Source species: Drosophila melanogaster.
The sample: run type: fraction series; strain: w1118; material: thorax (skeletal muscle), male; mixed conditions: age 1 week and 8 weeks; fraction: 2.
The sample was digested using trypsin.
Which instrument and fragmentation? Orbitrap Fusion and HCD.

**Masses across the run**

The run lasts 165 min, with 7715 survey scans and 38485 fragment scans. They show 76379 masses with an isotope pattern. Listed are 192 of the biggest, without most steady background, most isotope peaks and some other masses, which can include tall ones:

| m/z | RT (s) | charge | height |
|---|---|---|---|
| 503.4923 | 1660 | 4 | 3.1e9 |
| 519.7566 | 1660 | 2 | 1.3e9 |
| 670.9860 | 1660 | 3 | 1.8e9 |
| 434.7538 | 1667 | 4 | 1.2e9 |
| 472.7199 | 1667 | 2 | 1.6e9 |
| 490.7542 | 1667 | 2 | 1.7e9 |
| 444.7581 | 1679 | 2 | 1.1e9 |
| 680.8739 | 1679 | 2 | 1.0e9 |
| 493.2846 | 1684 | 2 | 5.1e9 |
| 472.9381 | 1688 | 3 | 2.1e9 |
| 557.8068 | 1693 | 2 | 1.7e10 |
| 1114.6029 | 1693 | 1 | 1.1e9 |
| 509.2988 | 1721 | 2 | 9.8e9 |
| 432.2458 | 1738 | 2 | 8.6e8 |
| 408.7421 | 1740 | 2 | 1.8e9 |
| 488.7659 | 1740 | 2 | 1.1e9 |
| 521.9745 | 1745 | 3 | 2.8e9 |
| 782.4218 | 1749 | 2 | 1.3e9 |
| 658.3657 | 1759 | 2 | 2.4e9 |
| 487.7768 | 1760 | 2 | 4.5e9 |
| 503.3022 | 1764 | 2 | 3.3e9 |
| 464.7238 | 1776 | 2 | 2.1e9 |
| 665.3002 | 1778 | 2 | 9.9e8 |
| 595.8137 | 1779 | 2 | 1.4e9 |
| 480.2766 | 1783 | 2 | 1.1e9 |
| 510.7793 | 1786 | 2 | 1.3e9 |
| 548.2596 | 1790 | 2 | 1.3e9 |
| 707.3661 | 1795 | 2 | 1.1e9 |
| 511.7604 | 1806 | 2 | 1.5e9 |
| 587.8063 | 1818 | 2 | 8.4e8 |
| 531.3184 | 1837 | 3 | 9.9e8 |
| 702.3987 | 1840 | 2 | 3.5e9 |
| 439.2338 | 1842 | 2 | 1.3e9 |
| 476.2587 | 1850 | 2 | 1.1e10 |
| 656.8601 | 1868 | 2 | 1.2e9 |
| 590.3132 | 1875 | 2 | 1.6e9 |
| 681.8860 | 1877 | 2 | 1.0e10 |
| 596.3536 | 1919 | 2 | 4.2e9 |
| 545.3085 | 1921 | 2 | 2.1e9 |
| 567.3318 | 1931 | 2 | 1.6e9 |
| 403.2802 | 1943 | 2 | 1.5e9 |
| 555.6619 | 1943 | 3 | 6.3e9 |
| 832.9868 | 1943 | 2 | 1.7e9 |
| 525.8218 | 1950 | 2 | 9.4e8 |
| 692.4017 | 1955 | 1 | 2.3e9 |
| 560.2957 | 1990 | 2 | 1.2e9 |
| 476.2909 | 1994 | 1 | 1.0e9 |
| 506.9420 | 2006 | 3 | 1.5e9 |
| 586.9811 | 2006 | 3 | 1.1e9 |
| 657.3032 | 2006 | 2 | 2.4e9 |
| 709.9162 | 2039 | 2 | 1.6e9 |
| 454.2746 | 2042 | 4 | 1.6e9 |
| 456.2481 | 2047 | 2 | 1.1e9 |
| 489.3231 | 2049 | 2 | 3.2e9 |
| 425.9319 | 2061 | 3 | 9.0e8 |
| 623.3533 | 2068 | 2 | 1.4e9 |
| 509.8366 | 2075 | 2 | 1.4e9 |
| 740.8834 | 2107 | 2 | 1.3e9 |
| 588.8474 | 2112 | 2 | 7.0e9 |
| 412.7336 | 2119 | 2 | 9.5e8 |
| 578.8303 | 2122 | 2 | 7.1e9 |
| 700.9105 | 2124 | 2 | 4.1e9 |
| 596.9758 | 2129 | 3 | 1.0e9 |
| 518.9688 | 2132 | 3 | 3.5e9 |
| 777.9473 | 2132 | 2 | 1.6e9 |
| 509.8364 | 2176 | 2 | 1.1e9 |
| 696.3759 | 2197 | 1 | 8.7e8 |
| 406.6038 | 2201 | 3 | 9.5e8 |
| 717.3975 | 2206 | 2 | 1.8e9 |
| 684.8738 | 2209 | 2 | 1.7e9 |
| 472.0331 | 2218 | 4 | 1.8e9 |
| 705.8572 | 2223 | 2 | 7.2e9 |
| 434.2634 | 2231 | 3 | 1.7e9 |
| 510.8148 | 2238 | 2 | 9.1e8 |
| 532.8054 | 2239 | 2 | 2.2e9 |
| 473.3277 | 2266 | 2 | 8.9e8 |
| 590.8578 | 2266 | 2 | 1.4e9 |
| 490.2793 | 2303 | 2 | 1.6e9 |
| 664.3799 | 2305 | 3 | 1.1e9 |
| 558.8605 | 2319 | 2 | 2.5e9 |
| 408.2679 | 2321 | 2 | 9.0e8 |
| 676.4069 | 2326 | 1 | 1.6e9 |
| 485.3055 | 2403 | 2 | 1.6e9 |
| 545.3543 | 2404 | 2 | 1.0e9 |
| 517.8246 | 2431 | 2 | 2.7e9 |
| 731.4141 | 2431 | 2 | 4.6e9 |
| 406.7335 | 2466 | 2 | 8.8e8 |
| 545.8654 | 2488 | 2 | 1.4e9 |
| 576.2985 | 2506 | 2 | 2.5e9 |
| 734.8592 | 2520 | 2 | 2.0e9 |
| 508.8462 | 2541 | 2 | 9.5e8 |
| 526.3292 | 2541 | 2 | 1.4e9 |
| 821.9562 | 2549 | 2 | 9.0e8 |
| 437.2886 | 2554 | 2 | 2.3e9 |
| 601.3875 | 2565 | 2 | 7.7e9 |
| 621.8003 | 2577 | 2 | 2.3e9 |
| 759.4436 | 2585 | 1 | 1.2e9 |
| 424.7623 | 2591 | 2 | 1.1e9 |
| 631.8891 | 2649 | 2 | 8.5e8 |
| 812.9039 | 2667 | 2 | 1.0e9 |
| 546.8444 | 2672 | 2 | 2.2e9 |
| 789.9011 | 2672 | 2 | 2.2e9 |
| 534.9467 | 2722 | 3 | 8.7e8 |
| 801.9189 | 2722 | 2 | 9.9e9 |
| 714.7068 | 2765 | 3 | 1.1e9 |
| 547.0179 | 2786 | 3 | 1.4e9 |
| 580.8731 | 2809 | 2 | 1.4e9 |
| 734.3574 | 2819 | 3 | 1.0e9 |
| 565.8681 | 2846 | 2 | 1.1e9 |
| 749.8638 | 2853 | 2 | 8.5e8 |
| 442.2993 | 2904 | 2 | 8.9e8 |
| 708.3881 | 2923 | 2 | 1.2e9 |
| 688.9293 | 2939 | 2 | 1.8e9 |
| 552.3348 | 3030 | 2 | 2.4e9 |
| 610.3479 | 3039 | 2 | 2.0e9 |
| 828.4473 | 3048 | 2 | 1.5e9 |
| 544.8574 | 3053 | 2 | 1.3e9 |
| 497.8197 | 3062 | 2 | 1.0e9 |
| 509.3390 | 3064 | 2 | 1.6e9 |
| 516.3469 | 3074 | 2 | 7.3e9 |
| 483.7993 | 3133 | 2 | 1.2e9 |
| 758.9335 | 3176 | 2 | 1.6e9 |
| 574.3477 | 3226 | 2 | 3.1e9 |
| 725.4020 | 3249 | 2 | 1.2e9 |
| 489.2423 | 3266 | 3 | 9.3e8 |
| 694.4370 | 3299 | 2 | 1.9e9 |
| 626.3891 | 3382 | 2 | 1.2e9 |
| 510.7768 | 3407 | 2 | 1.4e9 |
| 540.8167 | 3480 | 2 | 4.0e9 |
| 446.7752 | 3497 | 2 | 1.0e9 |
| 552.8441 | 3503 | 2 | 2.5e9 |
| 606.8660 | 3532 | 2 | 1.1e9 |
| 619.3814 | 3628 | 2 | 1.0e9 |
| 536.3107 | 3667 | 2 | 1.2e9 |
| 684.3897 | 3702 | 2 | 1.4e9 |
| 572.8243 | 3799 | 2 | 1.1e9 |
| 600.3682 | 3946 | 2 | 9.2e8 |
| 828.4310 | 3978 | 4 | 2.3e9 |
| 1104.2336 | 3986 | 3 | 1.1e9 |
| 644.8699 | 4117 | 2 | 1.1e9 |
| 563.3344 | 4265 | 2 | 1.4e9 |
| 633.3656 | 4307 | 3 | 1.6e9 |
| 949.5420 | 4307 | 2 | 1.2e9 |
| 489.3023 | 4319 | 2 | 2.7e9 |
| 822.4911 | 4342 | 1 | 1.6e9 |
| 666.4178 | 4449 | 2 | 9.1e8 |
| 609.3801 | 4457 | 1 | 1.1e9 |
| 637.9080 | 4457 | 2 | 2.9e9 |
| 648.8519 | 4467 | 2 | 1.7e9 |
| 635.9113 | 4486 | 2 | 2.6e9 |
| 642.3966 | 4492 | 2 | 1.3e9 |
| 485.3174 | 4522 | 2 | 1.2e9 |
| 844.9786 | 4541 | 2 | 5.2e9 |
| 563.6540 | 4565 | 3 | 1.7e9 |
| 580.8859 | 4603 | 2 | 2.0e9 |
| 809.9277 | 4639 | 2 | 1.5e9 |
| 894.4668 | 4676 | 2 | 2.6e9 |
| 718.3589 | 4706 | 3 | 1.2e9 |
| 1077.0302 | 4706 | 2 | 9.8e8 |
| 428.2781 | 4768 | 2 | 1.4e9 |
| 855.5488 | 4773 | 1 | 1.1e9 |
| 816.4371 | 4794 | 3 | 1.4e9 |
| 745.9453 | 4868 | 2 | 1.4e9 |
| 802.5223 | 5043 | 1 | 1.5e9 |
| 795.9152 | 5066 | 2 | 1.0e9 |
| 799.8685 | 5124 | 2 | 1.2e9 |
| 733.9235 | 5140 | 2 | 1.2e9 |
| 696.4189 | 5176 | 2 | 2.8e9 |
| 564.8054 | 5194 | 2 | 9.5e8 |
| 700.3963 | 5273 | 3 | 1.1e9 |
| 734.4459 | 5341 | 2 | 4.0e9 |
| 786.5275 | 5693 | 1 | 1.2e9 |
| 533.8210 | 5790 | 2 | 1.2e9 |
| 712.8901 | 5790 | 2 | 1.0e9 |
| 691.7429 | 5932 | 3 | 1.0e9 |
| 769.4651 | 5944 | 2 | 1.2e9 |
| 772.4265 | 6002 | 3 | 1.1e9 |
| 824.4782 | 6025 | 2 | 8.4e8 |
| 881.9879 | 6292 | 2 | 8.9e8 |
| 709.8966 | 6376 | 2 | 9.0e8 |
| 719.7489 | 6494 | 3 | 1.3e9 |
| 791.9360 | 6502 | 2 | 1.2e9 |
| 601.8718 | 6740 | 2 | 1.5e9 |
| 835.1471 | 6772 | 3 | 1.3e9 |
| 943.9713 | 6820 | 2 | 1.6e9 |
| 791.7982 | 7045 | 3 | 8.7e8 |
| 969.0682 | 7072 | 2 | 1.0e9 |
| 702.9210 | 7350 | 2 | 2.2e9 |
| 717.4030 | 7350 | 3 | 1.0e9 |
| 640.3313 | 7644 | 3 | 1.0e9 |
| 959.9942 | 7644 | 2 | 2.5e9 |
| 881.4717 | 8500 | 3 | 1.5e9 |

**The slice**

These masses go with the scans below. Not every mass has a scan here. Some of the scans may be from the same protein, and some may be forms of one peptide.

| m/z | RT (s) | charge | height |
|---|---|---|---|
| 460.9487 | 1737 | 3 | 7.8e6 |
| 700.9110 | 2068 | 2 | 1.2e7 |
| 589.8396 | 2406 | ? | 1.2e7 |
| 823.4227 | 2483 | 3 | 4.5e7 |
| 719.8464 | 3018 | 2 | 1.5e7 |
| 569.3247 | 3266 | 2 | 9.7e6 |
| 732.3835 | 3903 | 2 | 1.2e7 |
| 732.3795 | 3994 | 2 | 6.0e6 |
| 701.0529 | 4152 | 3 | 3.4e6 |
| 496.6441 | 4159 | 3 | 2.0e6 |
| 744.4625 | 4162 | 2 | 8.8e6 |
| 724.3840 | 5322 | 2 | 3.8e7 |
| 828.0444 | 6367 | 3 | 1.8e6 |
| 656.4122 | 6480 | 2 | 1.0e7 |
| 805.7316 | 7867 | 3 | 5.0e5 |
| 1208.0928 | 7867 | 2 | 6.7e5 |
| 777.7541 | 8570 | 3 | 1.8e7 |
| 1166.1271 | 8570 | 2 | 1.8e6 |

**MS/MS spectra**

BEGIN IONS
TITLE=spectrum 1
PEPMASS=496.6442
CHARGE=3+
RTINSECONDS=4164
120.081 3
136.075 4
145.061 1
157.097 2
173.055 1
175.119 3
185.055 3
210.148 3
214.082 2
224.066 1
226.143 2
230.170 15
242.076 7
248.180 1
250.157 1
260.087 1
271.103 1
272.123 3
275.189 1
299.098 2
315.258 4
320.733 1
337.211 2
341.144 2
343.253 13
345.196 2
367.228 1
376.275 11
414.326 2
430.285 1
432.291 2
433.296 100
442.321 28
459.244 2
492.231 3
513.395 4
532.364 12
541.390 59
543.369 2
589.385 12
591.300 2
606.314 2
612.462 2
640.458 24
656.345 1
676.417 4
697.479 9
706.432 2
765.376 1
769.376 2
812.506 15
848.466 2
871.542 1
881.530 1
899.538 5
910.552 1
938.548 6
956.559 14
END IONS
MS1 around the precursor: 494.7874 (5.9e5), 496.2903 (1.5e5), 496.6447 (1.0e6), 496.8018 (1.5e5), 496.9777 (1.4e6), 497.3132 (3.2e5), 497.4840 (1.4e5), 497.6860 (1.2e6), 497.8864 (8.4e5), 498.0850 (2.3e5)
Identified fragments: y1 +K[TMT6plex] at 376.28; y2 +G at 433.30; y3 +V at 532.36; y4 +G at 589.39; y5 +S at 676.42; y7 +GD at 848.47; b1 +[TMT6plex]-I at 343.25; b2 +V at 442.32; b3 +V at 541.39; b4 +V at 640.46; b5 +G at 697.48; b6 +D at 812.51; b7 +S at 899.54; b8 +G at 956.56; b7-H2O at 881.53; b8-H2O at 938.55; a1 at 315.26; a2 at 414.33; a3 at 513.40; a4 at 612.46; a7 at 871.54; internal SG at 145.06; internal VG at 157.10; internal GD at 173.06; internal GDS-H2O at 242.08; internal GDS at 260.09; internal VGD at 272.12; intact tag at 230.17
Proposed sequence: [TMT6plex]-IVVVGDSGVGK[TMT6plex]
Confidence: almost certain
Protein: RE04047p (Q9VXA9, Q9VXA9)

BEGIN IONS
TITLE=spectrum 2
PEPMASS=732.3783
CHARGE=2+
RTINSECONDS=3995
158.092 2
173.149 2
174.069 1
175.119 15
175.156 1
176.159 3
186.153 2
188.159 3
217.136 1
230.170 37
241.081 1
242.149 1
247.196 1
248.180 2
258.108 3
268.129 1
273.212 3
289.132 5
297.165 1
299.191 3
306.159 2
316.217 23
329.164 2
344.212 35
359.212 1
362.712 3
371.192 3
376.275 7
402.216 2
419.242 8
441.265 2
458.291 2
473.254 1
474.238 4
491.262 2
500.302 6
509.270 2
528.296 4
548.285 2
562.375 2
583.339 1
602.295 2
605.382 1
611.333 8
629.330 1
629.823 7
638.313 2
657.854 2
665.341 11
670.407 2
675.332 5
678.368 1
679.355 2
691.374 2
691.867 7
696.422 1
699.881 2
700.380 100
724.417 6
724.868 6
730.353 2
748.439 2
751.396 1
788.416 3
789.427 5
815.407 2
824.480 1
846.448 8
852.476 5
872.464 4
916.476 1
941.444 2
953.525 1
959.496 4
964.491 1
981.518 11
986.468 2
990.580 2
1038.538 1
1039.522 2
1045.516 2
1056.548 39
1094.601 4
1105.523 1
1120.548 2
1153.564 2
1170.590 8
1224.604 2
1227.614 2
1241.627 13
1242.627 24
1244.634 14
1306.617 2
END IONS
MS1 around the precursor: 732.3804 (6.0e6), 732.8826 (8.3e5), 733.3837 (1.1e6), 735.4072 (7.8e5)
Identified fragments: y1 +R at 175.12; y2 +M at 306.16; y3 +L at 419.24; y4 +E at 548.29; y6 +LQ at 789.43; y9 +PSM[Oxidation] at 1120.55; b1 +[TMT6plex]-N at 344.21; b2 +P at 441.27; b3 +S at 528.30; b4 +M[Oxidation] at 675.33; b5 +L at 788.42; b6 +Q at 916.48; b7 +E at 1045.52; y1-NH3 at 158.09; y2-NH3 at 289.13; y3-NH3 at 402.22; y7-CH4SO at 872.46; y8-CH4SO at 959.50; y9-CH4SO at 1056.55; b4-CH4SO at 611.33; b5-CH4SO at 724.42; b6-CH4SO at 852.48; b7-CH4SO at 981.52; b8-CH4SO at 1094.60; a1 at 316.22; a3 at 500.30; parent-CH4SO++ at 700.38; internal LQE at 371.19; intact tag at 230.17
Proposed sequence: [TMT6plex]-NPSM[Oxidation]LQELMR
Confidence: almost certain
Protein: Ubiquilin-like protein (Ubqn, Q9VWD9)

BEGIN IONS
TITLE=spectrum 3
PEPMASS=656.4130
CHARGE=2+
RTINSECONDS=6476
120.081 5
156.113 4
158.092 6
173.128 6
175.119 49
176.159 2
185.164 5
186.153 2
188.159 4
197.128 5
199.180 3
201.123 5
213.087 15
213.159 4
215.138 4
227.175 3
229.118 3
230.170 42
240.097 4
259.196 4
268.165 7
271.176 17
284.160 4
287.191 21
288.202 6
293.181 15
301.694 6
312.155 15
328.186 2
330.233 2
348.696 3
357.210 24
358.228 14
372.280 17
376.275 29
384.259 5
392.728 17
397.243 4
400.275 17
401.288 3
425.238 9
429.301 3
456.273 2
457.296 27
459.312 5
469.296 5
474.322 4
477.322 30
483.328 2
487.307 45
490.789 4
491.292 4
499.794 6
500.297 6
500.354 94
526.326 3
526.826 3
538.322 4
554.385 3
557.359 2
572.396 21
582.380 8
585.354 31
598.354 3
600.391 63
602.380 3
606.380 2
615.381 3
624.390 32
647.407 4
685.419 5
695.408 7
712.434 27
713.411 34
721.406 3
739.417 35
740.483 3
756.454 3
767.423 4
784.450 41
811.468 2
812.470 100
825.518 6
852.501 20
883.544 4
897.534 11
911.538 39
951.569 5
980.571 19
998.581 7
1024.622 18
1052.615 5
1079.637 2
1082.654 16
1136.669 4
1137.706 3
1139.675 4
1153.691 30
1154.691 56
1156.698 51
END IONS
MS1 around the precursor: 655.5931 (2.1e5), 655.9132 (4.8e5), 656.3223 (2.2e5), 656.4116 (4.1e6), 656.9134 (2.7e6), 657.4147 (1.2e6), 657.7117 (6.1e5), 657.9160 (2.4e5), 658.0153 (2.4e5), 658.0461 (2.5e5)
Identified fragments: y1 +R at 175.12; y2 +L at 288.20; y3 +I at 401.29; y4 +V at 500.35; y5 +D at 615.38; y6 +P at 712.43; y7 +I at 825.52; b1 +[TMT6plex]-G at 287.19; b2 +I at 400.28; b3 +S at 487.31; b4 +I at 600.39; b6 +PD at 812.47; b7 +V at 911.54; b8 +I at 1024.62; b9 +L at 1137.71; y1-NH3 at 158.09; y2-NH3 at 271.18; y3-NH3 at 384.26; y4-NH3 at 483.33; y5-NH3 at 598.35; y6-NH3 at 695.41; b3-H2O at 469.30; b4-H2O at 582.38; a1 at 259.20; a2 at 372.28; a3 at 459.31; a4 at 572.40; a7 at 883.54; parent-H2O++ at 647.41; internal IS-CO at 173.13; internal VI-CO at 185.16; internal IL-CO at 199.18; internal IS at 201.12; internal PD at 213.09; internal VI at 213.16; internal IL at 227.18; internal PDV at 312.16; internal DVI at 328.19; internal IPDV at 425.24; internal PDVIL at 538.32; intact tag at 230.17
Proposed sequence: [TMT6plex]-GISIPDVILR
Confidence: almost certain
Protein: Exocyst complex component 7 (Exo70, Q9VSJ8)

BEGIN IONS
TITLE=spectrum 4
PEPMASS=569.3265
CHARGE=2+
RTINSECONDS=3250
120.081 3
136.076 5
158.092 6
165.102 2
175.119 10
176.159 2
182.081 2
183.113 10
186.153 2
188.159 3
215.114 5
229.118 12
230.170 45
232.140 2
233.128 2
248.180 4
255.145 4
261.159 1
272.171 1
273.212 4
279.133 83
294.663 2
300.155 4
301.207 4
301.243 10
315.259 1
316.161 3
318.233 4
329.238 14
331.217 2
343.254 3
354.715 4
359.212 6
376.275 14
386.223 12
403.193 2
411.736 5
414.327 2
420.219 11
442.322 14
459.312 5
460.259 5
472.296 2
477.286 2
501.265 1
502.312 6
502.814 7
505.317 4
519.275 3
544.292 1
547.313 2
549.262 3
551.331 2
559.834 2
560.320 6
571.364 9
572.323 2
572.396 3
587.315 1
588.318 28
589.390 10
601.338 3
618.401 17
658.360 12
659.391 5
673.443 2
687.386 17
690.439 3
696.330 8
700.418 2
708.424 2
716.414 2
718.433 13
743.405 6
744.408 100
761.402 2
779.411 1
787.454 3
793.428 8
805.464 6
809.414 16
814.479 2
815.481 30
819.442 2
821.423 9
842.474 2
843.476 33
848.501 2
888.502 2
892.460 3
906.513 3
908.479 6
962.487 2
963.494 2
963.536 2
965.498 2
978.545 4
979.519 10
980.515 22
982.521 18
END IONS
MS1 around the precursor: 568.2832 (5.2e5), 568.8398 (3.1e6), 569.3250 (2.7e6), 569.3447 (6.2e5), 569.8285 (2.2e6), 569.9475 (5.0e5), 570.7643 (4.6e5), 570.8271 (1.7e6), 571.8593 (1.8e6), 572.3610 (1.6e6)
Identified fragments: y1 +R at 175.12; y2 +G at 232.14; y4 +ST at 420.22; y5 +E at 549.26; y6 +F at 696.33; y7 +L at 809.41; b1 +[TMT6plex]-V at 329.24; b2 +L at 442.32; b3 +F at 589.39; b4 +E at 718.43; b5 +S at 805.46; b6 +T at 906.51; b7 +G at 963.54; y1-NH3 at 158.09; y2-NH3 at 215.11; y3-NH3 at 316.16; y4-NH3 at 403.19; b4-H2O at 700.42; b5-H2O at 787.45; b6-H2O at 888.50; a1 at 301.24; a2 at 414.33; a4 at 690.44; parent-H2O++ at 560.32; Imm-F at 120.08; intact tag at 230.17
Proposed sequence: [TMT6plex]-VLFESTGR
Confidence: almost certain
Protein: Adaptor protein complex 1, mu subunit (AP-1mu, O62531)

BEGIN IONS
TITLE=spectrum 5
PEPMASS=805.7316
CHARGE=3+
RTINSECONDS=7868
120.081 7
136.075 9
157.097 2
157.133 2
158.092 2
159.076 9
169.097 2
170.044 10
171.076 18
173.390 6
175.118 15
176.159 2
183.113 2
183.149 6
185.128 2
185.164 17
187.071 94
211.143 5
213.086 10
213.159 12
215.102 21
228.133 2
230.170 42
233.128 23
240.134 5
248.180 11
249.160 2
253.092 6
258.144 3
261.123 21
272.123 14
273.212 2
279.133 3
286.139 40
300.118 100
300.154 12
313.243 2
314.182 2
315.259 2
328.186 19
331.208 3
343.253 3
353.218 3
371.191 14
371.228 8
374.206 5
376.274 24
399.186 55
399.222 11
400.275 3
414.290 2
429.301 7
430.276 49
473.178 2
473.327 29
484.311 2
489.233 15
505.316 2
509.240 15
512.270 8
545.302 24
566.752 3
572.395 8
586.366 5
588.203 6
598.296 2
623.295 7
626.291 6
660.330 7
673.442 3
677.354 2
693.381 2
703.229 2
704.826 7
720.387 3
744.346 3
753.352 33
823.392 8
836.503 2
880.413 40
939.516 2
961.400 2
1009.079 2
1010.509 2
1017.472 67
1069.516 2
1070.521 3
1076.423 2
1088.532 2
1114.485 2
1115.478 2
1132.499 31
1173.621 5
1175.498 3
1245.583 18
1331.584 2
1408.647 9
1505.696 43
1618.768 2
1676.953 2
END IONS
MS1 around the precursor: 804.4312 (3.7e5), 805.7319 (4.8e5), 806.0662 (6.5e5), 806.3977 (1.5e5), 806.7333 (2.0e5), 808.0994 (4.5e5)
Identified fragments: y1 +R at 175.12; y3 +GV at 331.21; y4 +V at 430.28; y5 +D at 545.30; y6 +D at 660.33; y7 +Y at 823.39; y8 +G at 880.41; y9 +H at 1017.47; y9++ at 509.24; y10 +D at 1132.50; y10++ at 566.75; y11 +I at 1245.58; y11++ at 623.30; y12 +Y at 1408.65; y12++ at 704.83; y13 +P at 1505.70; y13++ at 753.35; y14 +L at 1618.77; b2 +[Acetyl]-AG at 171.08; b3 +E at 300.12; b4 +V at 399.19; b5 +I at 512.27; y1-NH3 at 158.09; y3-NH3 at 314.18; y10-H2O at 1114.49; y10-NH3 at 1115.48; y13-H2O++ at 744.35; a3 at 272.12; a4 at 371.19; internal VG at 157.10; internal AL-CO at 157.13; internal GE-CO at 159.08; internal LP-CO at 183.15; internal AL at 185.13; internal VI-CO at 185.16; internal GE at 187.07; internal LP at 211.14; internal VI at 213.16; internal VD at 215.10; internal PY-CO at 233.13; internal DH at 253.09; internal PY at 261.12; internal GEV at 286.14; internal DAL at 300.15; internal IVD at 328.19; internal LPY at 374.21; internal GEVI at 399.22; internal DHGY at 473.18; internal PYID at 489.23; internal PYIDH at 626.29; Imm-Y at 136.08
Proposed sequence: [Acetyl]-AGEVIVDALPYIDHGYDDVGVR
Confidence: almost certain
Protein: Pre-mRNA-splicing factor SPF27 (BCAS2, Q9VAY6)

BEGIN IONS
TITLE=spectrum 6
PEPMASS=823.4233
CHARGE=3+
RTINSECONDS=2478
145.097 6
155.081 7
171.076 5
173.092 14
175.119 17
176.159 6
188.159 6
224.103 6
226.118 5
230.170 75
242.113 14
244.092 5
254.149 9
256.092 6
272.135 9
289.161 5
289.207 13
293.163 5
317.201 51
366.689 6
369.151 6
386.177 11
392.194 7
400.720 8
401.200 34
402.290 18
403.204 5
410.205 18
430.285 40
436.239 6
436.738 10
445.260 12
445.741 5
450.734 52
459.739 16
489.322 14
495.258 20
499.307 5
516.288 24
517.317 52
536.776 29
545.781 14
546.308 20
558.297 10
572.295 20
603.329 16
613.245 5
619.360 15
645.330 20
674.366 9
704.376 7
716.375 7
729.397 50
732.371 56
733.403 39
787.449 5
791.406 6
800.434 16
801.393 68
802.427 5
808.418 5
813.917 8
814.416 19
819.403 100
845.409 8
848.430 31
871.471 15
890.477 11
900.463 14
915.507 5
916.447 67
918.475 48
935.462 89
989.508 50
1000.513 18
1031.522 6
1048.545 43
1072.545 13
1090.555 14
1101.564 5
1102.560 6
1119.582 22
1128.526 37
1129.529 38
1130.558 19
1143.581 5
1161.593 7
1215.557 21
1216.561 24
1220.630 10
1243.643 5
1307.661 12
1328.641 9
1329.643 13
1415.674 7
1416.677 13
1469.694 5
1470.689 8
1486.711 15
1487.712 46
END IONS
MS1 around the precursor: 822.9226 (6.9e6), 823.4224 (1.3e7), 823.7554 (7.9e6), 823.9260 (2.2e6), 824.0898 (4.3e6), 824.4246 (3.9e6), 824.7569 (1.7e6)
Identified fragments: y3 +K[TMT6plex]QD at 619.36; y4 +N at 733.40; y5 +D at 848.43; y6 +S at 935.46; y7 +I at 1048.55; y8 +A at 1119.58; y9 +T at 1220.63; y10 +S at 1307.66; b1 +[TMT6plex]-S at 317.20; b2 +Q at 445.26; b3 +T at 546.31; b4 +G at 603.33; b5 +E at 732.37; b6 +S at 819.40; b7 +V at 918.48; b8 +A at 989.51; b9 +T at 1090.56; b10 +A at 1161.59; y2-H2O at 244.09; y4-NH3 at 716.38; y7-NH3 at 1031.52; y8-H2O at 1101.56; y8-NH3 at 1102.56; y10-H2O++ at 645.33; b6-H2O at 801.39; b7-H2O at 900.46; b9-H2O at 1072.55; b10-H2O at 1143.58; a1 at 289.21; a5 at 704.38; a6 at 791.41; a7 at 890.48; internal AT-CO at 145.10; internal AT-H2O at 155.08; internal AT at 173.09; internal SDNK[TMT6plex] at 674.37; intact tag at 230.17
Proposed sequence: [TMT6plex]-SQTGESVATASTAISDNK[TMT6plex]QD
Confidence: almost certain
Protein: RH25769p (santa-maria-RA, C9QPI3)

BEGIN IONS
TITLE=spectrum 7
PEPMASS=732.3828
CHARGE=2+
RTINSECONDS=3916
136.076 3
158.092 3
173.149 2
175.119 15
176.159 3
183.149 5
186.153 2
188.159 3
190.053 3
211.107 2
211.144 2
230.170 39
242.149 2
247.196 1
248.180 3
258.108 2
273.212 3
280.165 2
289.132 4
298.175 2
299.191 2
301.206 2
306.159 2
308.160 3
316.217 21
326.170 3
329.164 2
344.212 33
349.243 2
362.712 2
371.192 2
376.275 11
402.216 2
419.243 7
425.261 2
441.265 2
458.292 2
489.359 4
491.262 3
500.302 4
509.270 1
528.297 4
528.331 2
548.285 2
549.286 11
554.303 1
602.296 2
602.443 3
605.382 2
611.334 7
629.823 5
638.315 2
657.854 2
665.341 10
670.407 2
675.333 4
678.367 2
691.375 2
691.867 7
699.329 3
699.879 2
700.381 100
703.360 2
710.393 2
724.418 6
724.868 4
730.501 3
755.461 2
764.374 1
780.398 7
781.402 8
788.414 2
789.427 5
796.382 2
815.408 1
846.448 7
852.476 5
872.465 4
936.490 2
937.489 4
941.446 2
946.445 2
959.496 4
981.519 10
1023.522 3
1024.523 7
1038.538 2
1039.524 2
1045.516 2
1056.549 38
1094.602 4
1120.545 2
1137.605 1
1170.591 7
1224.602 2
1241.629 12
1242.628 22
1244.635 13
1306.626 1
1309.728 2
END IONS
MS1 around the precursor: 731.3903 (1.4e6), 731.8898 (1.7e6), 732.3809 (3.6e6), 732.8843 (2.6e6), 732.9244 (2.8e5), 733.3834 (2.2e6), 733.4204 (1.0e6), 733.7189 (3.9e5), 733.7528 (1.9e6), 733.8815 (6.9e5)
Same precursor as scan 2. Recurring here: scan 2's b5, b7, y1, y2, y3, y4, y6 and y9.
Identified fragments: y1 +R at 175.12; y2 +M at 306.16; y3 +L at 419.24; y4 +E at 548.29; y6 +LQ at 789.43; y9 +PSM[Oxidation] at 1120.55; b1 +[TMT6plex]-N at 344.21; b2 +P at 441.27; b3 +S at 528.30; b4 +M[Oxidation] at 675.33; b5 +L at 788.41; b7 +QE at 1045.52; y1-NH3 at 158.09; y2-NH3 at 289.13; y3-NH3 at 402.22; y7-CH4SO at 872.47; y8-CH4SO at 959.50; y9-CH4SO at 1056.55; b4-CH4SO at 611.33; b5-CH4SO at 724.42; b6-CH4SO at 852.48; b7-CH4SO at 981.52; b8-CH4SO at 1094.60; a1 at 316.22; a3 at 500.30; parent-CH4SO++ at 700.38; intact tag at 230.17
Proposed sequence: [TMT6plex]-NPSM[Oxidation]LQELMR
Confidence: almost certain
Protein: Ubiquilin-like protein (Ubqn, Q9VWD9)

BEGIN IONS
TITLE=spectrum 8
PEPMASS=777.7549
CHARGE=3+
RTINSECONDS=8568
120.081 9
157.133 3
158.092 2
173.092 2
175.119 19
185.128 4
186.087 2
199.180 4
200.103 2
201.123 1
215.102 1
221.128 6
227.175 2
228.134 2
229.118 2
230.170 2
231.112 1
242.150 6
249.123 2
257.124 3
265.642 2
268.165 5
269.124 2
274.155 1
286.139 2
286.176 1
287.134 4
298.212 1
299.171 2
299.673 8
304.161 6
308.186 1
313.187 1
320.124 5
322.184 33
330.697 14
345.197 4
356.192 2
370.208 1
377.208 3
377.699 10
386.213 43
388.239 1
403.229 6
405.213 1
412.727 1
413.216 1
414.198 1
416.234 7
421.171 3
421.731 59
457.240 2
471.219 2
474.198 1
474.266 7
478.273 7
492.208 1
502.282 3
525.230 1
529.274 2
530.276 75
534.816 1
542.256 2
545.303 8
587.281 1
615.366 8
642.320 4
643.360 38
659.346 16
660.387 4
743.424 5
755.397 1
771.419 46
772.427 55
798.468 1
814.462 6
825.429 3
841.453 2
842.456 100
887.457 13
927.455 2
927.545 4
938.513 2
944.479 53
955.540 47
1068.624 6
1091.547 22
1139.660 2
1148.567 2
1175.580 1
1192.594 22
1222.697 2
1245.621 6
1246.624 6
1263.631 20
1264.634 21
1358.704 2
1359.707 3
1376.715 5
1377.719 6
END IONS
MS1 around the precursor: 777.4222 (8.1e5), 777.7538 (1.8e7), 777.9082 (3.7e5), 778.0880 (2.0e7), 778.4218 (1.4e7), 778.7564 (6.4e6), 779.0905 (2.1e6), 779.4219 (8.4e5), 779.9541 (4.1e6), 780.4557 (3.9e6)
Identified fragments: y1 +R at 175.12; y2 +E at 304.16; y3 +V at 403.23; y4 +A at 474.27; y5 +A at 545.30; y6 +N at 659.35; y7 +I at 772.43; y8 +D at 887.46; y9 +G at 944.48; y10 +F at 1091.55; y11 +T at 1192.59; y12 +A at 1263.63; y13 +I at 1376.72; b1 +[TMT6plex]-D at 345.20; b2 +A at 416.23; b3 +N at 530.28; b4 +L at 643.36; b5 +Q at 771.42; b6 +A at 842.46; b7 +L at 955.54; b8 +I at 1068.62; b9 +A at 1139.66; y1-NH3 at 158.09; y2-NH3 at 287.13; y4-NH3 at 457.24; y6-NH3 at 642.32; y7-NH3 at 755.40; y9-NH3 at 927.46; y12-H2O at 1245.62; y13-H2O at 1358.70; b6-NH3 at 825.43; b7-NH3 at 938.51; b10-H2O at 1222.70; a2 at 388.24; a3 at 502.28; a4 at 615.37; a5 at 743.42; a6 at 814.46; a7 at 927.55; internal AL-CO at 157.13; internal AT at 173.09; internal AL at 185.13; internal AN at 186.09; internal LI-CO at 199.18; internal QA at 200.10; internal DI-CO at 201.12; internal TF-CO at 221.13; internal LI at 227.18; internal NL at 228.13; internal DI at 229.12; internal TF-H2O at 231.11; internal LQ at 242.15; internal TF at 249.12; internal NAA at 257.12; internal IAT-H2O at 268.17; internal GDI at 286.14; internal IAT at 286.18; internal ALI at 298.21; internal ANL at 299.17; internal LQA at 313.19; internal FGD at 320.12; internal NLQ at 356.19; internal INAA at 370.21; internal DINA at 414.20; internal TFGD at 421.17; Imm-F at 120.08; intact tag at 230.17; y12-H2O 13C at 1246.62; y12 13C at 1264.63; y13-H2O 13C at 1359.71; y13 13C at 1377.72
Proposed sequence: [TMT6plex]-DANLQALIATFGDINAAVER
Confidence: almost certain
Protein: Ubiquilin-like protein (Ubqn, Q9VWD9)

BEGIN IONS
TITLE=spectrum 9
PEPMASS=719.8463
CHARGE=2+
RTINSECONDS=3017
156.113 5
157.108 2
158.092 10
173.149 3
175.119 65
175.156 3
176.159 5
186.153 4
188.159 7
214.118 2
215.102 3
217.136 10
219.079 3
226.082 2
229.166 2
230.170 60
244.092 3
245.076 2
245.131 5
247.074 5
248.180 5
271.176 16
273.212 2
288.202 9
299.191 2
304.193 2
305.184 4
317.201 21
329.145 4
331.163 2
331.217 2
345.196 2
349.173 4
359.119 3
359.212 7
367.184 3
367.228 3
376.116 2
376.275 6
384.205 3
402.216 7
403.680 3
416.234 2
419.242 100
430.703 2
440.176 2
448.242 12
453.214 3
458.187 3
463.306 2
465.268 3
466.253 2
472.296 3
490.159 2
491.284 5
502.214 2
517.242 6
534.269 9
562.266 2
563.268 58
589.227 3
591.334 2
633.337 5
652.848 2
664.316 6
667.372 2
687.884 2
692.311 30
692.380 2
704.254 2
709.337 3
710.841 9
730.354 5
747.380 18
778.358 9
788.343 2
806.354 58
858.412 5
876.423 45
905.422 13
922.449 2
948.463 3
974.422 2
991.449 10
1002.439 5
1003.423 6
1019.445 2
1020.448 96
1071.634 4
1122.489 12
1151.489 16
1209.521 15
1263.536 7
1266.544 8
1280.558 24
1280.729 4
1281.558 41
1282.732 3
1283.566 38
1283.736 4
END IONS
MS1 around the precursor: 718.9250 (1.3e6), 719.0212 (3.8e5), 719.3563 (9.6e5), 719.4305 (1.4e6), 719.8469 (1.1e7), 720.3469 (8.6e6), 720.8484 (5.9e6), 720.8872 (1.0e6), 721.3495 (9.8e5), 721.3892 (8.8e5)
Identified fragments: y1 +R at 175.12; y2 +L at 288.20; y3 +M at 419.24; y4 +D at 534.27; y5 +V at 633.34; y6 +N at 747.38; y7 +E at 876.42; y8 +D at 991.45; y9 +M at 1122.49; b1 +[TMT6plex]-S at 317.20; b2 +M at 448.24; b3 +D at 563.27; b4 +E at 692.31; b5 +N at 806.35; b6 +V at 905.42; b7 +D at 1020.45; b8 +M at 1151.49; y1-H2O at 157.11; y1-NH3 at 158.09; y2-NH3 at 271.18; y3-NH3 at 402.22; y4-NH3 at 517.24; y6-NH3 at 730.35; y7-H2O at 858.41; y8-NH3 at 974.42; b5-H2O at 788.34; b7-H2O at 1002.44; b7-NH3 at 1003.42; a4 at 664.32; a5 at 778.36; parent-H2O++ at 710.84; internal NV at 214.12; internal VD at 215.10; internal ML-CO at 217.14; internal MD-CO at 219.08; internal EN-H2O at 226.08; internal EN at 244.09; internal DE at 245.08; internal ML at 245.13; internal MD at 247.07; internal NVD at 329.15; internal DEN at 359.12; internal MDE at 376.12; internal DENV at 458.19; internal MDEN at 490.16; intact tag at 230.17
Proposed sequence: [TMT6plex]-SMDENVDMLR
Confidence: almost certain
Protein: Copper homeostasis protein cutC homolog (CG6136, Q9VF71)

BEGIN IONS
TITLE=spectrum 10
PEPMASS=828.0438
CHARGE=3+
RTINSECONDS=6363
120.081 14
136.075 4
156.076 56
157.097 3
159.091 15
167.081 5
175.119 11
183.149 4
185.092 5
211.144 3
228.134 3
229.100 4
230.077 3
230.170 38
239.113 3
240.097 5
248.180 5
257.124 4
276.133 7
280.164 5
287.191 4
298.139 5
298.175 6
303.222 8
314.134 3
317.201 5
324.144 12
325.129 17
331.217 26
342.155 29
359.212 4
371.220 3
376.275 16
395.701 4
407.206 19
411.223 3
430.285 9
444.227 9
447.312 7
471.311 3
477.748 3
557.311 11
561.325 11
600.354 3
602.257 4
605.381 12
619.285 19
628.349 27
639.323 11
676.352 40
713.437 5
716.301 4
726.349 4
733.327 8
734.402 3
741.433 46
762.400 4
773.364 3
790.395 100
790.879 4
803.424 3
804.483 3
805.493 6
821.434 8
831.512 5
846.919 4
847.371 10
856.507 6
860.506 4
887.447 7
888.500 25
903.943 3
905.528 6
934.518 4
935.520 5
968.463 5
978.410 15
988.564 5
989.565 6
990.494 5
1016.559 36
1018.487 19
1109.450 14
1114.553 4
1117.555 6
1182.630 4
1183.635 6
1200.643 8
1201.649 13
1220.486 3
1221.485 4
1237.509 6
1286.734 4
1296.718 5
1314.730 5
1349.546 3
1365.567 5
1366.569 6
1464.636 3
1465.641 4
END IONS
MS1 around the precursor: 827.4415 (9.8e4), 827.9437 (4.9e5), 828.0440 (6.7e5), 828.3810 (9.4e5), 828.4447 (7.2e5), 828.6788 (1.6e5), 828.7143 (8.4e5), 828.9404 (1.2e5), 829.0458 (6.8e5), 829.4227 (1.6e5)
Identified fragments: y1 +R at 175.12; y3 +TM at 407.21; y5 +PD at 619.29; y6 +N at 733.33; y7 +N at 847.37; y8 +M at 978.41; y9 +M at 1109.45; y10 +Q at 1237.51; y11 +Q at 1365.57; y12 +V at 1464.64; b1 +[TMT6plex]-S at 317.20; b2 +L at 430.29; b3 +M at 561.33; b4 +D at 676.35; b5 +N at 790.40; b6 +P at 887.45; b7 +M at 1018.49; b8 +V at 1117.56; y5-NH3 at 602.26; y6-NH3 at 716.30; y10-NH3 at 1220.49; b5-NH3 at 773.36; a5 at 762.40; a7 at 990.49; internal PDT at 314.13; intact tag at 230.17; y10-NH3 13C at 1221.49; y11 13C at 1366.57; y12 13C at 1465.64
Proposed sequence: [TMT6plex]-SLMDNPMVQQMMNNPDTMR
Confidence: almost certain
Protein: Ubiquilin-like protein (Ubqn, Q9VWD9)

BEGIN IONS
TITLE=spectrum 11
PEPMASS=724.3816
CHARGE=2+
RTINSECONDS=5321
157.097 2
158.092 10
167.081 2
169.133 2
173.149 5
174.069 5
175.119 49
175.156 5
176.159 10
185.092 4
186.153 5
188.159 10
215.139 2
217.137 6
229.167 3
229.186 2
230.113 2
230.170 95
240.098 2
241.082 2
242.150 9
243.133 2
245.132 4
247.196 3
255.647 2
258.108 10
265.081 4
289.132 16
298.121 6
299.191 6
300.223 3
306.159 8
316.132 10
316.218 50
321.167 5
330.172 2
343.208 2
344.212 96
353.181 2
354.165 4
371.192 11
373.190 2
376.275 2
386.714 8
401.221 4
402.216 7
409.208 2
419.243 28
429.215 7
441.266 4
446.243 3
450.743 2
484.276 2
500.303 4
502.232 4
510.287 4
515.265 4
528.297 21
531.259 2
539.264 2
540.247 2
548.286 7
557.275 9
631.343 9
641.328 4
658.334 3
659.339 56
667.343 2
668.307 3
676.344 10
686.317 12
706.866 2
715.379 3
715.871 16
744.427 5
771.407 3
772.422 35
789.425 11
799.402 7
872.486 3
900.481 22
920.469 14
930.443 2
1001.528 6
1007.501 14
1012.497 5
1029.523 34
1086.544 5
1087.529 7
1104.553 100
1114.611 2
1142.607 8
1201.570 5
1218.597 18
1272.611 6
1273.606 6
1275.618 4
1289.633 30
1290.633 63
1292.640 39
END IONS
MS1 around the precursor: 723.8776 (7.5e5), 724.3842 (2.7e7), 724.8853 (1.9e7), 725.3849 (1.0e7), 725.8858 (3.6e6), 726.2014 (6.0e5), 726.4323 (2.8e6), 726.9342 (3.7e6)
Relative to scan 2, this peptide measures about 15.99 Da lighter. Recurring here: scan 2's b1, b2, b3, y1, y2, y3, y4 and y6. Moved by the same mass: that scan's b4 to 659.34, b5 to 772.42, b6 to 900.48, b7 to 1029.52, y9 to 1104.55.
Identified fragments: y1 +R at 175.12; y2 +M at 306.16; y3 +L at 419.24; y4 +E at 548.29; y5 +Q at 676.34; y6 +L at 789.43; y7 +M at 920.47; y8 +S at 1007.50; y9 +P at 1104.55; b1 +[TMT6plex]-N at 344.21; b2 +P at 441.27; b3 +S at 528.30; b4 +M at 659.34; b5 +L at 772.42; b6 +Q at 900.48; b7 +E at 1029.52; b8 +L at 1142.61; y1-NH3 at 158.09; y2-NH3 at 289.13; y3-NH3 at 402.22; y4-NH3 at 531.26; y5-H2O at 658.33; y9-H2O at 1086.54; y9-NH3 at 1087.53; b3-H2O at 510.29; b4-H2O at 641.33; b7-NH3 at 1012.50; a1 at 316.22; a3 at 500.30; a4 at 631.34; a5 at 744.43; a6 at 872.49; a7 at 1001.53; a8 at 1114.61; parent-H2O++ at 715.38; parent-NH3++ at 715.87; internal PS-CO at 157.10; internal PS-H2O at 167.08; internal PS at 185.09; internal EL-CO at 215.14; internal ML-CO at 217.14; internal QE-CO at 230.11; internal QE-H2O at 240.10; internal LQ at 242.15; internal EL at 243.13; internal ML at 245.13; internal QE at 258.11; internal PSM-H2O at 298.12; internal PSM at 316.13; internal LQE-H2O at 353.18; internal LQE at 371.19; internal MLQ at 373.19; internal PSML at 429.22; internal LQEL at 484.28; internal MLQE at 502.23; internal PSMLQ at 557.28; internal PSMLQE at 686.32; intact tag at 230.17
Proposed sequence: [TMT6plex]-NPSMLQELMR
Confidence: almost certain
Protein: Ubiquilin-like protein (Ubqn, Q9VWD9)

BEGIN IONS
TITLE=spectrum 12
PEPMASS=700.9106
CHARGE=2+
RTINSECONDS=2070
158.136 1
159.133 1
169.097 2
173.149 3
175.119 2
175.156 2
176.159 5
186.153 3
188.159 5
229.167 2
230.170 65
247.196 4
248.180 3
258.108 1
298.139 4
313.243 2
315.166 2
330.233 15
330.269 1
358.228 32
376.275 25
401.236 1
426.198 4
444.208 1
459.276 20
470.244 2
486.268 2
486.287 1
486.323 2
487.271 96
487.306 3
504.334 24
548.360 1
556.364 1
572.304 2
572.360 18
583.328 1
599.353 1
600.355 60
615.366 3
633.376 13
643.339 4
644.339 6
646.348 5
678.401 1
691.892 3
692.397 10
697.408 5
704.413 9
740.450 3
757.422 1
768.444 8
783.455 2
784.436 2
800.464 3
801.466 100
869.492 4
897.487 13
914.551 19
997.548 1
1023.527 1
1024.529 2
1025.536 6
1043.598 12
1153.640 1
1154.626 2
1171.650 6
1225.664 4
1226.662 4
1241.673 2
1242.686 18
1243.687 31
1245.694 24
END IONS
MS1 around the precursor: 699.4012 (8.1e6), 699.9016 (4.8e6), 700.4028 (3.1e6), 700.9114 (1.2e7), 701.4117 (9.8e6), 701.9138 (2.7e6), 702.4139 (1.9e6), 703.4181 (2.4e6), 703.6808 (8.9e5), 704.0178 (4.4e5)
Identified fragments: y1 +K[TMT6plex] at 376.28; y2 +Q at 504.33; y3 +E at 633.38; y4 +A at 704.41; y5 +P at 801.47; y5++ at 401.24; y6 +L at 914.55; y7 +E at 1043.60; b1 +[TMT6plex]-Q at 358.23; b2 +E at 487.27; b3 +L at 600.36; b4 +P at 697.41; b5 +A at 768.44; b6 +E at 897.49; b7 +Q at 1025.54; y2-H2O at 486.32; y2-NH3 at 487.31; y3-H2O at 615.37; y5-H2O at 783.46; y5-NH3 at 784.44; b2-NH3 at 470.24; b3-NH3 at 583.33; a1 at 330.23; a2 at 459.28; a3 at 572.36; a5 at 740.45; a6 at 869.49; a7 at 997.55; parent-NH3++ at 692.40; internal PA at 169.10; internal EQ at 258.11; internal PAE at 298.14; internal PAEQ at 426.20; intact tag at 230.17
Proposed sequence: [TMT6plex]-QELPAEQK[TMT6plex]
Confidence: almost certain
Protein: Importin beta11 (Impbeta11, Q7K0Q2)

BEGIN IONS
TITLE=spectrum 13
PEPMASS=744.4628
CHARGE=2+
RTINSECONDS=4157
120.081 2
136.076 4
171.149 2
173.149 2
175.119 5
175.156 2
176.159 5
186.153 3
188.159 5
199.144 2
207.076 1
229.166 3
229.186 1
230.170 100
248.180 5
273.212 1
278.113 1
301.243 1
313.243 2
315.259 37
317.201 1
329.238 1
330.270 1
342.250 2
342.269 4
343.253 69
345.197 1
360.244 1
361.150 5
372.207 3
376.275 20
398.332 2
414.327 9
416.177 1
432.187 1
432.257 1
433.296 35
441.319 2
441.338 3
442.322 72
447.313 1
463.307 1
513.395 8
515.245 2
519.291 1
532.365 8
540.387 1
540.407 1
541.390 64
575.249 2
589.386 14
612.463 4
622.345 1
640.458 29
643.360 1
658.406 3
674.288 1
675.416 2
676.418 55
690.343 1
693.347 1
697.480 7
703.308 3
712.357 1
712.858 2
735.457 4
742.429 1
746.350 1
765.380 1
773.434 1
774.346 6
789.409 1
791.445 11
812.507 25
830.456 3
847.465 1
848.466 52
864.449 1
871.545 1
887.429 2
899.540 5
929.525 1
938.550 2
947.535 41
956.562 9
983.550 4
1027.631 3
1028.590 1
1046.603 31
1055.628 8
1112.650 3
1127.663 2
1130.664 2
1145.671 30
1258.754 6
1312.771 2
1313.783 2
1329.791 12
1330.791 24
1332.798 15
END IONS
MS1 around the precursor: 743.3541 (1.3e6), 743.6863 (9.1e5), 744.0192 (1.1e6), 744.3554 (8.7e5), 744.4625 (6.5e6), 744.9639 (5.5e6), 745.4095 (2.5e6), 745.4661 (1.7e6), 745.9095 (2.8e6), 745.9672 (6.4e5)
Same neutral mass as scan 1, in a different charge state and at about the same time. The peaks in common include scan 1's b7, b8, y1, y2, y3, y4, y5 and y7.
Identified fragments: y1 +K[TMT6plex] at 376.28; y2 +G at 433.30; y3 +V at 532.37; y4 +G at 589.39; y5 +S at 676.42; y6 +D at 791.45; y7 +G at 848.47; y8 +V at 947.54; y9 +V at 1046.60; y10 +V at 1145.67; b1 +[TMT6plex]-I at 343.25; b2 +V at 442.32; b3 +V at 541.39; b4 +V at 640.46; b5 +G at 697.48; b6 +D at 812.51; b7 +S at 899.54; b8 +G at 956.56; b9 +V at 1055.63; b10 +G at 1112.65; y5-H2O at 658.41; y6-H2O at 773.43; y7-H2O at 830.46; y8-H2O at 929.53; y9-H2O at 1028.59; y10-H2O at 1127.66; b8-H2O at 938.55; a1 at 315.26; a2 at 414.33; a3 at 513.40; a4 at 612.46; a7 at 871.55; a9 at 1027.63; parent-H2O++ at 735.46; internal VV-CO at 171.15; internal VV at 199.14; intact tag at 230.17
Proposed sequence: [TMT6plex]-IVVVGDSGVGK[TMT6plex]
Confidence: almost certain
Protein: RE04047p (Q9VXA9, Q9VXA9)

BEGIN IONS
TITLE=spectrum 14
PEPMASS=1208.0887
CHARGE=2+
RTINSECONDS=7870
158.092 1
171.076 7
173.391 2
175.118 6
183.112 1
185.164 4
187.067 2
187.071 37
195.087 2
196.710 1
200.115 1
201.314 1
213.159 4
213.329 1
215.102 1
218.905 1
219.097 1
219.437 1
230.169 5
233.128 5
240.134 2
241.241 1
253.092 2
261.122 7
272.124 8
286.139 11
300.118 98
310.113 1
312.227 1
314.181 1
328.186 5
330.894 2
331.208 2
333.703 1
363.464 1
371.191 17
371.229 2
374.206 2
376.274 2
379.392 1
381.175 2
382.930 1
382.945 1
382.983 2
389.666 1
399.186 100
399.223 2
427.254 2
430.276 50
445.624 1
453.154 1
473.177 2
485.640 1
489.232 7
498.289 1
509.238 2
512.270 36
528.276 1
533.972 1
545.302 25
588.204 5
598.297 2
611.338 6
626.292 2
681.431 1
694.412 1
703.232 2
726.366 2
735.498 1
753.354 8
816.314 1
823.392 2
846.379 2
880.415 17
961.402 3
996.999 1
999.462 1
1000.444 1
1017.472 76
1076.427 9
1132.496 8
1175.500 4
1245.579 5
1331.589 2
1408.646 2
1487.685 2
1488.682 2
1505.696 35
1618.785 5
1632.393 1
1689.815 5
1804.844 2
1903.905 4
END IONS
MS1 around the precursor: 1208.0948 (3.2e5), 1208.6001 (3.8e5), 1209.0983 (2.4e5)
The same neutral mass as scan 5, at another charge and at about the same time. Recurring here: scan 5's y8, y9, y10, y11, y12, y13, y13++ and y14.
Identified fragments: y1 +R at 175.12; y3 +GV at 331.21; y4 +V at 430.28; y5 +D at 545.30; y7 +YD at 823.39; y8 +G at 880.42; y9 +H at 1017.47; y10 +D at 1132.50; y11 +I at 1245.58; y12 +Y at 1408.65; y13 +P at 1505.70; y13++ at 753.35; y14 +L at 1618.79; y15 +A at 1689.82; y16 +D at 1804.84; y17 +V at 1903.91; b2 +[Acetyl]-AG at 171.08; b3 +E at 300.12; b4 +V at 399.19; b5 +I at 512.27; b6 +V at 611.34; b7 +D at 726.37; y1-NH3 at 158.09; y3-NH3 at 314.18; y5-NH3 at 528.28; y9-H2O at 999.46; y9-NH3 at 1000.44; y13-H2O at 1487.69; y13-NH3 at 1488.68; b4-H2O at 381.18; a3 at 272.12; a4 at 371.19; internal VI-CO at 185.16; internal GE at 187.07; internal HG at 195.09; internal VI at 213.16; internal VD at 215.10; internal PY-CO at 233.13; internal DH at 253.09; internal PY at 261.12; internal GEV at 286.14; internal DHG at 310.11; internal VIV at 312.23; internal IVD at 328.19; internal LPY at 374.21; internal GEVI at 399.22; internal VIVD at 427.25; internal DHGY at 473.18; internal PYID at 489.23; internal PYIDH at 626.29
Proposed sequence: [Acetyl]-AGEVIVDALPYIDHGYDDVGVR
Confidence: almost certain
Protein: Pre-mRNA-splicing factor SPF27 (BCAS2, Q9VAY6)

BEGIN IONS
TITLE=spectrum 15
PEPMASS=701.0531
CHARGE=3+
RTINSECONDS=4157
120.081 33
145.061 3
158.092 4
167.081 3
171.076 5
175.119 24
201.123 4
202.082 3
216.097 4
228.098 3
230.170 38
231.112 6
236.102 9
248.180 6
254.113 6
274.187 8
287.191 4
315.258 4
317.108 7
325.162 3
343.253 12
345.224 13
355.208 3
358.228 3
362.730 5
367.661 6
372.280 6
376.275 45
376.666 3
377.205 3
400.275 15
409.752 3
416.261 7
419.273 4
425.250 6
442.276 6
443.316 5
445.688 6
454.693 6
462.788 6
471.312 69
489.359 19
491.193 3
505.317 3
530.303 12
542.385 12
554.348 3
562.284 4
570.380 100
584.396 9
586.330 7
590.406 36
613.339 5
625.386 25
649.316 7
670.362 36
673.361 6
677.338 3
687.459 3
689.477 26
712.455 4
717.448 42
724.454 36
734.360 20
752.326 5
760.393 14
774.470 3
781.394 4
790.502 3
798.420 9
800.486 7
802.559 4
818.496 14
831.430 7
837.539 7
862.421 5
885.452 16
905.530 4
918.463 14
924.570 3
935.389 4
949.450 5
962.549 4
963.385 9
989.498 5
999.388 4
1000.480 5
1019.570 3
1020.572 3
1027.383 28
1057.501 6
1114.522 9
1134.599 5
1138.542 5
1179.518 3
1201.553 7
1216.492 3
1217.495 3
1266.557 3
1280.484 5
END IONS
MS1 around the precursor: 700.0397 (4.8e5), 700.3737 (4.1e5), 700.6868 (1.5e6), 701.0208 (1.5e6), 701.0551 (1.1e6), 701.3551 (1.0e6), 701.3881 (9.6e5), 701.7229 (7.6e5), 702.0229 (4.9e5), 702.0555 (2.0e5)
Identified fragments: y1 +R at 175.12; y3 +GL at 345.22; y4 +P at 442.28; y6 +GS at 586.33; y7 +S at 673.36; y8 +S at 760.39; y9 +A at 831.43; y10 +S at 918.46; y11 +A at 989.50; b1 +[TMT6plex]-I at 343.25; b4 +PGG at 554.35; b5 +A at 625.39; b6 +V at 724.45; b7 +I at 837.54; b8 +S at 924.57; y1-NH3 at 158.09; y4-NH3 at 425.25; a1 at 315.26; intact tag at 230.17
Proposed sequence: [TMT6plex]-IPGGAVISSTASASSGSPGLR
Confidence: almost certain
Protein: Reduction in Cnn dots 1, isoform E (Rcd1, A0A0B4KF25)

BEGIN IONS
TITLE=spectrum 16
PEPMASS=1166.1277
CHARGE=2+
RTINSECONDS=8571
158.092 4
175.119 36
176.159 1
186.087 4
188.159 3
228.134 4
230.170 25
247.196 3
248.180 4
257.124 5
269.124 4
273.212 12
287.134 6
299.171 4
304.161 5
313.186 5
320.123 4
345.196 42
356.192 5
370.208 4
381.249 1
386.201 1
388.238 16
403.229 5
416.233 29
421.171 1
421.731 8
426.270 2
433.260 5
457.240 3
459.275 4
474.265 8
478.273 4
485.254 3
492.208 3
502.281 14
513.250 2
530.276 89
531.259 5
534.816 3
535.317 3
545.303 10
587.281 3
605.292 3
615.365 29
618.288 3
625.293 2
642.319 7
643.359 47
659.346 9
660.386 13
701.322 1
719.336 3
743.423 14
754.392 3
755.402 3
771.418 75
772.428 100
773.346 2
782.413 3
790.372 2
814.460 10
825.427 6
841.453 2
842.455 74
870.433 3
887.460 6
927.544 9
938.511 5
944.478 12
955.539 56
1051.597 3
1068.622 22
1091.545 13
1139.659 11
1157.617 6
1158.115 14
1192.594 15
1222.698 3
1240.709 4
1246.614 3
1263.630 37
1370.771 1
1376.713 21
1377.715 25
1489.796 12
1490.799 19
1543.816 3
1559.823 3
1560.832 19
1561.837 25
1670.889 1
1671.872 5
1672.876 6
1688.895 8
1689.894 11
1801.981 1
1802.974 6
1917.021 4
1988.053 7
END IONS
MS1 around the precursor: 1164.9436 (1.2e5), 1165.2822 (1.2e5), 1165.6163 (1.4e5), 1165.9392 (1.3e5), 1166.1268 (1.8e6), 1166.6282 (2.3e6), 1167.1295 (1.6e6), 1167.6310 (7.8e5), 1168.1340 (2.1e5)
Same neutral mass as scan 8, in a different charge state and at about the same time. Shared peaks include scan 8's y6, y7, y8, y9, y10, y11, y12 and y13.
Identified fragments: y1 +R at 175.12; y2 +E at 304.16; y3 +V at 403.23; y4 +A at 474.27; y5 +A at 545.30; y6 +N at 659.35; y7 +I at 772.43; y8 +D at 887.46; y9 +G at 944.48; y10 +F at 1091.55; y11 +T at 1192.59; y12 +A at 1263.63; y13 +I at 1376.71; y14 +L at 1489.80; y15 +A at 1560.83; y16 +Q at 1688.90; y17 +L at 1801.98; b1 +[TMT6plex]-D at 345.20; b2 +A at 416.23; b3 +N at 530.28; b4 +L at 643.36; b5 +Q at 771.42; b6 +A at 842.46; b7 +L at 955.54; b8 +I at 1068.62; b9 +A at 1139.66; b10 +T at 1240.71; b13 +FGD at 1559.82; y1-NH3 at 158.09; y2-NH3 at 287.13; y3-NH3 at 386.20; y4-NH3 at 457.24; y6-NH3 at 642.32; y7-NH3 at 755.40; y8-NH3 at 870.43; y12-NH3 at 1246.61; y15-NH3 at 1543.82; y16-H2O at 1670.89; y16-NH3 at 1671.87; b3-NH3 at 513.25; b5-NH3 at 754.39; b6-NH3 at 825.43; b7-NH3 at 938.51; b8-NH3 at 1051.60; b10-H2O at 1222.70; a2 at 388.24; a3 at 502.28; a4 at 615.37; a5 at 743.42; a6 at 814.46; a7 at 927.54; parent-NH3++ at 1157.62; internal AN at 186.09; internal NL at 228.13; internal NAA at 257.12; internal ANL at 299.17; internal LQA at 313.19; internal FGD at 320.12; internal NLQ at 356.19; internal INAA at 370.21; internal TFGD at 421.17; internal LQAL at 426.27; intact tag at 230.17; parent-NH3++ 13C at 1158.12; y13 13C at 1377.72; y14 13C at 1490.80; y15 13C at 1561.84; y16-NH3 13C at 1672.88; y16 13C at 1689.89
Proposed sequence: [TMT6plex]-DANLQALIATFGDINAAVER
Confidence: almost certain
Protein: Ubiquilin-like protein (Ubqn, Q9VWD9)

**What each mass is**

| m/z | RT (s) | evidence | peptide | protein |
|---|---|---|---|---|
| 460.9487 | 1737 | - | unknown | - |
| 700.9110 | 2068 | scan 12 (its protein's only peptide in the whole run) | [TMT6plex]-QELPAEQK[TMT6plex] | Impbeta11 (rests on one peptide) |
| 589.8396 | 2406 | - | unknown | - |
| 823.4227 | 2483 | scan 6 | [TMT6plex]-SQTGESVATASTAISDNK[TMT6plex]QD | santa-maria-RA |
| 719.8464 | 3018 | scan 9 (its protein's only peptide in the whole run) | [TMT6plex]-SMDENVDMLR | CG6136 (rests on one peptide) |
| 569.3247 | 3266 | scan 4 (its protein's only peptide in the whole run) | [TMT6plex]-VLFESTGR | AP-1mu (rests on one peptide) |
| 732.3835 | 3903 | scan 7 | [TMT6plex]-NPSM[Oxidation]LQELMR | Ubqn |
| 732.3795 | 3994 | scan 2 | [TMT6plex]-NPSM[Oxidation]LQELMR | Ubqn |
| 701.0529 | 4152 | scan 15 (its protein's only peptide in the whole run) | [TMT6plex]-IPGGAVISSTASASSGSPGLR | Rcd1 (rests on one peptide) |
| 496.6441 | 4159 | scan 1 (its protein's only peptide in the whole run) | [TMT6plex]-IVVVGDSGVGK[TMT6plex] | Q9VXA9 (rests on one peptide) |
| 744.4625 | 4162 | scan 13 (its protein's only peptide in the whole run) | [TMT6plex]-IVVVGDSGVGK[TMT6plex] | Q9VXA9 (rests on one peptide) |
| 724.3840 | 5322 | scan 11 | [TMT6plex]-NPSMLQELMR | Ubqn |
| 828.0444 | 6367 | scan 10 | [TMT6plex]-SLMDNPMVQQMMNNPDTMR | Ubqn |
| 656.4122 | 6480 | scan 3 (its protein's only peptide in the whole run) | [TMT6plex]-GISIPDVILR | Exo70 (rests on one peptide) |
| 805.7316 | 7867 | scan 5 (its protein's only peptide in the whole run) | [Acetyl]-AGEVIVDALPYIDHGYDDVGVR | BCAS2 (rests on one peptide) |
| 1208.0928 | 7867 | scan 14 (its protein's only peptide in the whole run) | [Acetyl]-AGEVIVDALPYIDHGYDDVGVR | BCAS2 (rests on one peptide) |
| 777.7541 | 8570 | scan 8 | [TMT6plex]-DANLQALIATFGDINAAVER | Ubqn |
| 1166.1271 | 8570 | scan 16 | [TMT6plex]-DANLQALIATFGDINAAVER | Ubqn |

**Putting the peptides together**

- Scans 2, 7, 8, 10, 11 and 16: 3 peptides of Ubiquilin-like protein (Ubqn, Q9VWD9). These scans cover residues 141-159, 197-206 and 518-537 of its 547 residues.